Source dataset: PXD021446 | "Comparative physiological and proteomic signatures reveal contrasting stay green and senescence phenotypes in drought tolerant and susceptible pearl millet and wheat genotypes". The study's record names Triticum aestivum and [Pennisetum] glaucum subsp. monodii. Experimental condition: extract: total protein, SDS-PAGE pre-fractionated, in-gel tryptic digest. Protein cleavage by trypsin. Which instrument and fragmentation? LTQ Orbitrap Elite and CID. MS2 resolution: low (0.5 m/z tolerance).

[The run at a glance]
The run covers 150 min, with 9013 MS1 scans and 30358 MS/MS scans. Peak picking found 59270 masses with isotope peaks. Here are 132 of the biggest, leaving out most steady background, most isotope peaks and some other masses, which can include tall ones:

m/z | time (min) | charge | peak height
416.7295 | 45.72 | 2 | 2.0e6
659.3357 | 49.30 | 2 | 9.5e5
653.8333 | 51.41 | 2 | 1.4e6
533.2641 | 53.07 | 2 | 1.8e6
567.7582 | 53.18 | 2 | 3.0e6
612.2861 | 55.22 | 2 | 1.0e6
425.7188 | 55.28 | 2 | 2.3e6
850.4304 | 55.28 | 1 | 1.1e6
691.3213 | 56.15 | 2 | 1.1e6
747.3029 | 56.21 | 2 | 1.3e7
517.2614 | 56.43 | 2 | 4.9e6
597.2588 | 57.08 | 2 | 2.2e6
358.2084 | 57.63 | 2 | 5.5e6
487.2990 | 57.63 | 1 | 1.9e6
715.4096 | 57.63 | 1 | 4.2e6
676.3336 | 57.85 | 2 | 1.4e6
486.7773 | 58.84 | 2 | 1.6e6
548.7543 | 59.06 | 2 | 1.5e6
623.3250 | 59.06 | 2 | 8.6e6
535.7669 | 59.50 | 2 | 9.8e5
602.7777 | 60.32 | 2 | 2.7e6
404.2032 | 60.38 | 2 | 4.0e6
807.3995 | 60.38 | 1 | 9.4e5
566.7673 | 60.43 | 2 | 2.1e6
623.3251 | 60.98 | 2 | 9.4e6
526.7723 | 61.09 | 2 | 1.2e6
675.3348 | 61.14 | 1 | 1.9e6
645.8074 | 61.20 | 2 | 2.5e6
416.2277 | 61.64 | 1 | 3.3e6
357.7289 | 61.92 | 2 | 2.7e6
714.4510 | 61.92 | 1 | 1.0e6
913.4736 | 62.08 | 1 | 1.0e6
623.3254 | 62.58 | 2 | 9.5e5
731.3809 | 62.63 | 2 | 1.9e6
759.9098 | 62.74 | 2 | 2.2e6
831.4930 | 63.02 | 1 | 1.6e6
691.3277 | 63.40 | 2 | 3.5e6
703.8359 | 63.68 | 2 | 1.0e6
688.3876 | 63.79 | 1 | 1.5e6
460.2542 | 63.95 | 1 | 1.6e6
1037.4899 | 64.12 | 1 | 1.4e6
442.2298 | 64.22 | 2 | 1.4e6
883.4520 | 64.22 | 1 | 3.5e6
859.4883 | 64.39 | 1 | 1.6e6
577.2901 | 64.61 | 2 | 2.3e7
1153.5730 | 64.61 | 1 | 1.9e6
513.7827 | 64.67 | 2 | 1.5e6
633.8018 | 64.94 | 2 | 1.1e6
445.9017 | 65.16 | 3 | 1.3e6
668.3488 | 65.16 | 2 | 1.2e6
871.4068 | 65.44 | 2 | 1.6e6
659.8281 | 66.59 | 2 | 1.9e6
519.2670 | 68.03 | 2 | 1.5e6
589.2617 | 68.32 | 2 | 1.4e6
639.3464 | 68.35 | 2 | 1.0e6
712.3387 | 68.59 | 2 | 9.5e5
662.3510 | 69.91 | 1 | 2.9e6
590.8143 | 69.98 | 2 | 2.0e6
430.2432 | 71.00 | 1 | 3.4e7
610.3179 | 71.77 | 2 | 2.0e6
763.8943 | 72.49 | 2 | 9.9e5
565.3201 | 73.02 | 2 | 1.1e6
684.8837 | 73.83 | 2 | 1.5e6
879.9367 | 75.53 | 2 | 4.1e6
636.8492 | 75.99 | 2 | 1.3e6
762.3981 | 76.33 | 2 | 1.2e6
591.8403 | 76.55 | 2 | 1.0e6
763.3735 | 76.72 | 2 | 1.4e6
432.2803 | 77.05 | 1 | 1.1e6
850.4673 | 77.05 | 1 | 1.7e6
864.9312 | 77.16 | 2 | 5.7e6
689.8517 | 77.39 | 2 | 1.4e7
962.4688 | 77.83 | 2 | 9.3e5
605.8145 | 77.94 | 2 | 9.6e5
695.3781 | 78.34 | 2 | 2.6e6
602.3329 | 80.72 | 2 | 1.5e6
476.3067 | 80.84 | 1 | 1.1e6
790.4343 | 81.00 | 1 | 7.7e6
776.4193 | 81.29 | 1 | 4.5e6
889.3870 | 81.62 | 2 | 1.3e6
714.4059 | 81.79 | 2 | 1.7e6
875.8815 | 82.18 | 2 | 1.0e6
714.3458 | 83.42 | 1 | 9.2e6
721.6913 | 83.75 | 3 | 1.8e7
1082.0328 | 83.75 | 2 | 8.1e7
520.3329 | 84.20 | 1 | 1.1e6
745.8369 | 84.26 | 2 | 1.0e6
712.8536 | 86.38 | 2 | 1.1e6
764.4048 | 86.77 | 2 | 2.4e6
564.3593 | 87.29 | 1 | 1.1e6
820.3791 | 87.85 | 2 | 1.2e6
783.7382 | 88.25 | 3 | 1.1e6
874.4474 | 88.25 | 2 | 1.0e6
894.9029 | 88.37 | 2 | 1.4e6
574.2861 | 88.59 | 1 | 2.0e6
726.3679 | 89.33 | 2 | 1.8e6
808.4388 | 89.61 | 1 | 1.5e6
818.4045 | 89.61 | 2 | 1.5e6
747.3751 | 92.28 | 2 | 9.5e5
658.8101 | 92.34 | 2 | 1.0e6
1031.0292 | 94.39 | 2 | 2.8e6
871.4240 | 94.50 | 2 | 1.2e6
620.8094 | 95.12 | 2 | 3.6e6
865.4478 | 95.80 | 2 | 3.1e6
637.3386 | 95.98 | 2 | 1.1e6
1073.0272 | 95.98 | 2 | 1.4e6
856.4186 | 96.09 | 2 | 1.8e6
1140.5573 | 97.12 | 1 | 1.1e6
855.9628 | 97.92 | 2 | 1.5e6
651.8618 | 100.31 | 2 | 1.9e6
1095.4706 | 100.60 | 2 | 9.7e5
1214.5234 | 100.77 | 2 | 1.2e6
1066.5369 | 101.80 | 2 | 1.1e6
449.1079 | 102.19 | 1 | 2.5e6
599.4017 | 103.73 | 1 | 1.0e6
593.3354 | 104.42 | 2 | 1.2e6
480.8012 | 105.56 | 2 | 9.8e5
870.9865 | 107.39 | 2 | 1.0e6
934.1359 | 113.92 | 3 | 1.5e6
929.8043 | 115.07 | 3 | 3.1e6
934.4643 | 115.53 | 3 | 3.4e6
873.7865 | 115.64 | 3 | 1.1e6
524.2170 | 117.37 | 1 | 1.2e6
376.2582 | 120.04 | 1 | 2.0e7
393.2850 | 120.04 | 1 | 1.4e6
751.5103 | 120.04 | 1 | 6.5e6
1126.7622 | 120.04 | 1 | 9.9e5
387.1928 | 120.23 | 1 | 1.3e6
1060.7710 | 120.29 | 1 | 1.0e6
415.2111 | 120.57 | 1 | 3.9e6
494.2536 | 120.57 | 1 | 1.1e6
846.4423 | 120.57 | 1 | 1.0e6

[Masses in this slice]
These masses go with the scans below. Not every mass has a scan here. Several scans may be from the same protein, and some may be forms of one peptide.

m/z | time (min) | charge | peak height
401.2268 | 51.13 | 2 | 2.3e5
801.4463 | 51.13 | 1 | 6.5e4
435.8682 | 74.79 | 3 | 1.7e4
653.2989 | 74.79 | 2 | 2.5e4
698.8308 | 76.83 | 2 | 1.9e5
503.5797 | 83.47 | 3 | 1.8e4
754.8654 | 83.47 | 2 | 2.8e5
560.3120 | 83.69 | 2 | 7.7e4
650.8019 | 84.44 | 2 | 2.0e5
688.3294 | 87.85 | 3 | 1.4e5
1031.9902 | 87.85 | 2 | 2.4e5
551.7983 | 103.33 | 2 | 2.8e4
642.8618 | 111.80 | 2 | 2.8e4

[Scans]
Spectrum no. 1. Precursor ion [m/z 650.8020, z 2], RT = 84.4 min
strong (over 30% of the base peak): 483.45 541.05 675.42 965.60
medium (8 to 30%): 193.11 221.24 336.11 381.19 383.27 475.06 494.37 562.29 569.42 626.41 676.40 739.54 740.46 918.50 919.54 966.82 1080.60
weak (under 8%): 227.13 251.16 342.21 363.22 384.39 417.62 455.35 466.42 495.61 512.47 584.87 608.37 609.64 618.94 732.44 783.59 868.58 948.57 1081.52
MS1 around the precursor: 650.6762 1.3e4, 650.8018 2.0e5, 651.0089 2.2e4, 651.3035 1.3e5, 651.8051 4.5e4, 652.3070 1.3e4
Assigned peaks: 383.27 [y3 +HLN]; 569.42 [y4 +W]; 626.41 [y5 +G]; 739.54 [y6 +I]; 868.58 [y7 +E]; 965.60 [y8 +P]; 483.45 [y8^2]; 1080.60 [y9 +D]; 541.05 [y9^2]; 221.24 [b2 +GY]; 336.11 [b3 +D]; 562.29 [b5 +PE]; 675.42 [b6 +I]; 732.44 [b7 +G]; 918.50 [b8 +W]; 584.87 [b10^2 +HL]; 608.37 [y5-18]; 948.57 [y8-17]; 193.11 [a2]; 384.39 [y3 isotope]; 676.40 [b6 isotope]; 740.46 [y6 isotope]; 919.54 [b8 isotope]; 1081.52 [y9 isotope]
Candidate: GYDPEIGWHLN (near certain, 99%)
Source protein: Uncharacterized protein (LOC123117577, A0A3B6LVR1, Triticum aestivum)

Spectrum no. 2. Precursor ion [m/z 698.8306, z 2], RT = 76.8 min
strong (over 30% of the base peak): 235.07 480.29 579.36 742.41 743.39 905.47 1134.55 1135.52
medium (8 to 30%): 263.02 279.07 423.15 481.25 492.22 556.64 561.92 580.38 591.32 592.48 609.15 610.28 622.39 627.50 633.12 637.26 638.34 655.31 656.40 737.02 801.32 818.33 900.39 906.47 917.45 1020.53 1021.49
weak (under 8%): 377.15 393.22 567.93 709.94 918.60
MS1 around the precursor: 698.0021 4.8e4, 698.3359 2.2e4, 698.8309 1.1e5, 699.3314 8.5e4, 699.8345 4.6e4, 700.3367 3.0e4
Assigned peaks: 423.15 [y3 +TFR]; 480.29 [y4 +G]; 579.36 [y5 +V]; 742.41 [y6 +Y]; 905.47 [y7 +Y]; 1020.53 [y8 +D]; 1134.55 [y9 +N]; 567.93 [y9^2]; 263.02 [b2 +YV]; 377.15 [b3 +N]; 492.22 [b4 +D]; 655.31 [b5 +Y]; 818.33 [b6 +Y]; 917.45 [b7 +V]; 637.26 [b5-18]; 638.34 [b5-17]; 801.32 [b6-17]; 900.39 [b7-17]; 235.07 [a2]; 481.25 [y4 isotope]; 580.38 [y5 isotope]; 743.39 [y6 isotope]; 906.47 [y7 isotope]; 918.60 [b7 isotope]; 1021.49 [y8 isotope]; 1135.52 [y9 isotope]
Candidate: YVNDYYVGTFR (near certain, 99%)
Source protein: Serine carboxypeptidase S28 family protein (CFC21_011511, A0A9R1IVV7, Triticum aestivum)

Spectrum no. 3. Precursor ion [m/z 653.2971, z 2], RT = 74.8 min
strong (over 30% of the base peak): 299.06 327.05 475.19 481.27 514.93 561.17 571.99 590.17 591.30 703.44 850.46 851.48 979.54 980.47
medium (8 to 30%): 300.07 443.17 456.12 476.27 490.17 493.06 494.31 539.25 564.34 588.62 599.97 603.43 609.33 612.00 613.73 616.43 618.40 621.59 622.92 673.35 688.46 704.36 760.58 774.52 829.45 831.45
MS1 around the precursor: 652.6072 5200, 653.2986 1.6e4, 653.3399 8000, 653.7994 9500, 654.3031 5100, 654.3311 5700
Assigned peaks: 475.19 [y3 +YHR]; 590.17 [y4 +D]; 703.44 [y5 +L]; 850.46 [y6 +F]; 979.54 [y7 +E]; 490.17 [y7^2]; 571.99 [y8^2 +Y]; 327.05 [b2 +YY]; 456.12 [b3 +E]; 831.45 [b6 +FLD]; 299.06 [a2]; 591.30 [y4 isotope]; 704.36 [y5 isotope]; 851.48 [y6 isotope]; 980.47 [y7 isotope]
Candidate: YYEFLDYHR (near certain, 99%)
Source protein: Serine carboxypeptidase S28 family protein (CFC21_011511, A0A9R1IVV7, Triticum aestivum)

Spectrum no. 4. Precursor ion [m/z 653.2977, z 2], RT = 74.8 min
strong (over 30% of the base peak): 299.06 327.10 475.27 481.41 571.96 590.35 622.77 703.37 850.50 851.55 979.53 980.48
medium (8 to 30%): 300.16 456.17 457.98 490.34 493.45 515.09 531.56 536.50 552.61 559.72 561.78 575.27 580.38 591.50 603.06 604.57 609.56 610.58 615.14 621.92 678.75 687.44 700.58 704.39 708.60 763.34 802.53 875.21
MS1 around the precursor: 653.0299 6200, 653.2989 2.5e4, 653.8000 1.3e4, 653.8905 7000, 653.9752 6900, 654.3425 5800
The same precursor as scan 3 and at about the same time. Recurring here: scan 3's b3, y3, y4, y5, y6, y7, y7^2 and y8^2.
Assigned peaks: 475.27 [y3 +YHR]; 590.35 [y4 +D]; 703.37 [y5 +L]; 850.50 [y6 +F]; 979.53 [y7 +E]; 490.34 [y7^2]; 571.96 [y8^2 +Y]; 327.10 [b2 +YY]; 456.17 [b3 +E]; 299.06 [a2]; 591.50 [y4 isotope]; 704.39 [y5 isotope]; 851.55 [y6 isotope]; 980.48 [y7 isotope]
Candidate: YYEFLDYHR (near certain, 99%)
Source protein: Serine carboxypeptidase S28 family protein (CFC21_011511, A0A9R1IVV7, Triticum aestivum)

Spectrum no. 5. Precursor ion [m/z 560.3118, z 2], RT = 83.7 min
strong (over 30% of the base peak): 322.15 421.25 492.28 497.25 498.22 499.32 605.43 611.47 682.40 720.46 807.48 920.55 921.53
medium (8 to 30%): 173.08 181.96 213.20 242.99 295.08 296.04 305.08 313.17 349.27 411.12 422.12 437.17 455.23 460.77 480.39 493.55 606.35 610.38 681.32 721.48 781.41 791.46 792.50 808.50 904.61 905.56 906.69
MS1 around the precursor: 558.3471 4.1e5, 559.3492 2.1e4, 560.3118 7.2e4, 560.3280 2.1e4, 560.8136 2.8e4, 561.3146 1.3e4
Assigned peaks: 322.15 [y2 +FR]; 421.25 [y3 +V]; 492.28 [y4 +A]; 605.43 [y5 +L]; 720.46 [y6 +D]; 807.48 [y7 +S]; 920.55 [y8 +L]; 460.77 [y8^2]; 313.17 [b3 +QAL]; 497.25 [b5-18]; 610.38 [b6-18]; 681.32 [b7-18]; 682.40 [b7-17]; 781.41 [b8-17]; 422.12 [y3 isotope]; 606.35 [y5 isotope]; 721.48 [y6 isotope]; 808.50 [y7 isotope]; 921.53 [y8 isotope]
Candidate: QALSDLAVFR (near certain, 99%)
Source protein: Serine carboxypeptidase S28 family protein (CFC21_011511, A0A9R1IVV7, Triticum aestivum)

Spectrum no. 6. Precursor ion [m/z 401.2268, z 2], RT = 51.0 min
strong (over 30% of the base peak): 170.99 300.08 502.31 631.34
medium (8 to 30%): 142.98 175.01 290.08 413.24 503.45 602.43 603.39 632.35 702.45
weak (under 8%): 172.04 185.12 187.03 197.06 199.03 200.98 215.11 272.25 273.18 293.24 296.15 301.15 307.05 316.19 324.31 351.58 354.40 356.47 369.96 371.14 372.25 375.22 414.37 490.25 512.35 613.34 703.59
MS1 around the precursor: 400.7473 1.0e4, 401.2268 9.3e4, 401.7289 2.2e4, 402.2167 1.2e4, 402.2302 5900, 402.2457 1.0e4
Assigned peaks: 175.01 [y1 +R]; 290.08 [y2 +D]; 502.31 [y4 +IV]; 631.34 [y5 +E]; 316.19 [y5^2]; 702.45 [y6 +A]; 170.99 [b2 +VA]; 300.08 [b3 +E]; 413.24 [b4 +I]; 512.35 [b5 +V]; 613.34 [y5-18]; 142.98 [a2]; 414.37 [b4 isotope]; 503.45 [y4 isotope]; 632.35 [y5 isotope]; 703.59 [y6 isotope]
Candidate: VAEIVDR (near certain, 99%)
Source protein: Uncharacterized protein (LOC123117577, A0A3B6LVR1, Triticum aestivum)

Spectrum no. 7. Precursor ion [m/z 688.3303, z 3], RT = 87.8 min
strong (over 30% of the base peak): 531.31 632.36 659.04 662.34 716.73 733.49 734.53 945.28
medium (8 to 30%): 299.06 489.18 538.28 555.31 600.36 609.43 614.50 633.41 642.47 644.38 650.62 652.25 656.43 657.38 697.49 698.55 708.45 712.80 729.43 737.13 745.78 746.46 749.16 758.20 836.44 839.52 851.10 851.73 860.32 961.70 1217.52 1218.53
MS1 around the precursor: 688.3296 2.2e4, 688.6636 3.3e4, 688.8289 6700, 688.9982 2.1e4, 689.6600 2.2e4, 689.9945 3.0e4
Assigned peaks: 531.31 [y4]; 632.36 [y5 +T]; 733.49 [y6 +T]; 555.31 [b4]; 729.43 [b6 +SS]; 1217.52 [b10]; 609.43 [b10^2]; 716.73 [b12^2 +LT]; 945.28 [b16^2]; 659.04 [y11-18^2]; 538.28 [b4-17]; 600.36 [b10-18^2]; 633.41 [y5 isotope]; 734.53 [y6 isotope]; 1218.53 [b10 isotope]
Candidate: (+43.01)-YYGKSSPFEDLTTENLR (toss-up, 50%); alternatively YYGK(+43.01)SSPFEDLTTENLR (toss-up, 40%)
Source protein: Serine carboxypeptidase S28 family protein (CFC21_011511, A0A9R1IVV7, Triticum aestivum)

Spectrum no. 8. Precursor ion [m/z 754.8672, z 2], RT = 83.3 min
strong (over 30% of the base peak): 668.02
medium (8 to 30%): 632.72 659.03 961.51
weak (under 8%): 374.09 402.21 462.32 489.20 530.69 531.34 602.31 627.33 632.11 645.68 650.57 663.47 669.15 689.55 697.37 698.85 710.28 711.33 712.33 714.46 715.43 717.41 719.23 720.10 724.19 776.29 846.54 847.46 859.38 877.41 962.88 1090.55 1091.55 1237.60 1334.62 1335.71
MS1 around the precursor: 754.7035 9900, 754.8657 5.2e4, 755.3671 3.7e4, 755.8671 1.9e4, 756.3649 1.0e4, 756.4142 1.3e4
Assigned peaks: 402.21 [y3 +NLR]; 531.34 [y4 +E]; 846.54 [y7 +LTT]; 961.51 [y8 +D]; 1090.55 [y9 +E]; 668.02 [y11^2 +PF]; 877.41 [b8]; 715.43 [y6-18]; 659.03 [y11-18^2]; 859.38 [b8-18]; 847.46 [y7 isotope]; 1091.55 [y9 isotope]
Candidate: SSPFEDLTTENLR (near certain, 99%)
Source protein: Serine carboxypeptidase S28 family protein (CFC21_011511, A0A9R1IVV7, Triticum aestivum)

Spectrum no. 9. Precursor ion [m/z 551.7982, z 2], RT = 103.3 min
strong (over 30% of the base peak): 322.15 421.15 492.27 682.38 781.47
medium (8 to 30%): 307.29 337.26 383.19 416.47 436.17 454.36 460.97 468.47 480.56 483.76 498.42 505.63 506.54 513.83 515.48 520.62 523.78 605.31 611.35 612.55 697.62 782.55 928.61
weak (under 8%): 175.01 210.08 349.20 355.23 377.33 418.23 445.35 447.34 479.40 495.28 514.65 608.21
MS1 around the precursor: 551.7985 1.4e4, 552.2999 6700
Relative to scan 5, the neutral mass is about 17.03 Da lighter. Recurring here: that scan's y2, y3, y4, y5 and y8^2.
Assigned peaks: 175.01 [y1 +R]; 322.15 [y2 +F]; 421.15 [y3 +V]; 492.27 [y4 +A]; 605.31 [y5 +L]; 460.97 [y8^2 +LSD]; 383.19 [b4]; 611.35 [b6 +DL]; 682.38 [b7 +A]; 781.47 [b8 +V]; 928.61 [b9 +F]; 355.23 [a4]; 782.55 [b8 isotope]
Candidate: (-17.03)-QALSDLAVFR (near certain, 99%)
Source protein: Serine carboxypeptidase S28 family protein (CFC21_011511, A0A9R1IVV7, Triticum aestivum)

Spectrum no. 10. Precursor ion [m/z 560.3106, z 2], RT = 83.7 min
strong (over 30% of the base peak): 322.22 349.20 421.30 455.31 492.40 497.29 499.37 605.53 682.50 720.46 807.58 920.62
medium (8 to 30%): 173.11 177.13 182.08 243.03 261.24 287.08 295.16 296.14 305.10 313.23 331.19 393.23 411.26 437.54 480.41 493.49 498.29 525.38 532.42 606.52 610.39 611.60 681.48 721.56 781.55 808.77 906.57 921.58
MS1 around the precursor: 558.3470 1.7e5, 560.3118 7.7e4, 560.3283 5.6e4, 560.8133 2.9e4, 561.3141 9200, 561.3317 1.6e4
The same precursor as scan 5 and at about the same time. Shared peaks include that scan's b3, y2, y3, y4, y5, y6, y7 and y8.
Assigned peaks: 322.22 [y2 +FR]; 421.30 [y3 +V]; 492.40 [y4 +A]; 605.53 [y5 +L]; 720.46 [y6 +D]; 807.58 [y7 +S]; 920.62 [y8 +L]; 313.23 [b3 +QAL]; 182.08 [b2-18]; 497.29 [b5-18]; 610.39 [b6-18]; 681.48 [b7-18]; 781.55 [b8-17]; 493.49 [y4 isotope]; 606.52 [y5 isotope]; 721.56 [y6 isotope]; 808.77 [y7 isotope]; 921.58 [y8 isotope]
Candidate: QALSDLAVFR (near certain, 99%)
Source protein: Serine carboxypeptidase S28 family protein (CFC21_011511, A0A9R1IVV7, Triticum aestivum)

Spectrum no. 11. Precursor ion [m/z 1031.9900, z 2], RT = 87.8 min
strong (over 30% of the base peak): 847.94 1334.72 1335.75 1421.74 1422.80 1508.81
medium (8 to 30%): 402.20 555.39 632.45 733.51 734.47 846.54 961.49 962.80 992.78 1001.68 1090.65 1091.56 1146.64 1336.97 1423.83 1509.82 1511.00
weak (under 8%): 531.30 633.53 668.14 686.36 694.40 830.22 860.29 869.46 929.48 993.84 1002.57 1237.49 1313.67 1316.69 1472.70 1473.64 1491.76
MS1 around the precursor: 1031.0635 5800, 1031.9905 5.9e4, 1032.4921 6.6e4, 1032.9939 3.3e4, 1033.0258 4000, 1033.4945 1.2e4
Relative to scan 8, this peptide measures about 554.25 Da heavier. Shared peaks include that scan's y3, y4, y7, y8, y9 and y11^2.
Assigned peaks: 402.20 [y3 +NLR]; 531.30 [y4 +E]; 632.45 [y5 +T]; 733.51 [y6 +T]; 846.54 [y7 +L]; 961.49 [y8 +D]; 1090.65 [y9 +E]; 1237.49 [y10 +F]; 1334.72 [y11 +P]; 668.14 [y11^2]; 1421.74 [y12 +S]; 1508.81 [y13 +S]; 555.39 [b4]; 1316.69 [y11-18]; 1491.76 [y13-17]; 1313.67 [b11-17]; 633.53 [y5 isotope]; 734.47 [y6 isotope]; 1091.56 [y9 isotope]; 1335.75 [y11 isotope]; 1422.80 [y12 isotope]; 1509.82 [y13 isotope]
Candidate: YYGK(+43.01)SSPFEDLTTENLR (very likely, 85%); alternatively (+43.01)-YYGKSSPFEDLTTENLR (long shot, 5%)
Source protein: Serine carboxypeptidase S28 family protein (CFC21_011511, A0A9R1IVV7, Triticum aestivum)

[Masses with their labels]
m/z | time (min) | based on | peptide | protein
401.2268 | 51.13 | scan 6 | VAEIVDR | Uncharacterized protein (A0A3B6LVR1)
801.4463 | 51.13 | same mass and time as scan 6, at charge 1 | VAEIVDR | Uncharacterized protein (A0A3B6LVR1)
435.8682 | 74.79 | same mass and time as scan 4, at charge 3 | YYEFLDYHR | Serine carboxypeptidase S28 family protein (A0A9R1IVV7)
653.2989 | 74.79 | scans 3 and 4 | YYEFLDYHR | Serine carboxypeptidase S28 family protein (A0A9R1IVV7)
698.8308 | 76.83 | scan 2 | YVNDYYVGTFR | Serine carboxypeptidase S28 family protein (A0A9R1IVV7)
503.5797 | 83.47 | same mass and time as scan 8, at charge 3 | SSPFEDLTTENLR | Serine carboxypeptidase S28 family protein (A0A9R1IVV7)
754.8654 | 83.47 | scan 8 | SSPFEDLTTENLR | Serine carboxypeptidase S28 family protein (A0A9R1IVV7)
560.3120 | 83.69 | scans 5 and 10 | QALSDLAVFR | Serine carboxypeptidase S28 family protein (A0A9R1IVV7)
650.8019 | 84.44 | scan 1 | GYDPEIGWHLN | Uncharacterized protein (A0A3B6LVR1)
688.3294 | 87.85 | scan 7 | (+43.01)-YYGKSSPFEDLTTENLR (site uncertain) | Serine carboxypeptidase S28 family protein (A0A9R1IVV7)
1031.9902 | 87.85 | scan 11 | YYGK(+43.01)SSPFEDLTTENLR (site uncertain) | Serine carboxypeptidase S28 family protein (A0A9R1IVV7)
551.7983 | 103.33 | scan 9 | (-17.03)-QALSDLAVFR | Serine carboxypeptidase S28 family protein (A0A9R1IVV7)
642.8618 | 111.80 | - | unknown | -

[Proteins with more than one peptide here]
- Scans 1 and 6: 2 peptides of Uncharacterized protein (LOC123117577, A0A3B6LVR1, Triticum aestivum). These scans cover residues 70-76 and 145-155 of its 178 residues.
- Scans 2, 3, 4, 5, 7, 8, 9, 10 and 11: 5 peptides of Serine carboxypeptidase S28 family protein (CFC21_011511, A0A9R1IVV7, Triticum aestivum). These scans cover residues 78-86, 128-144, 150-159 and 311-321 of its 516 residues.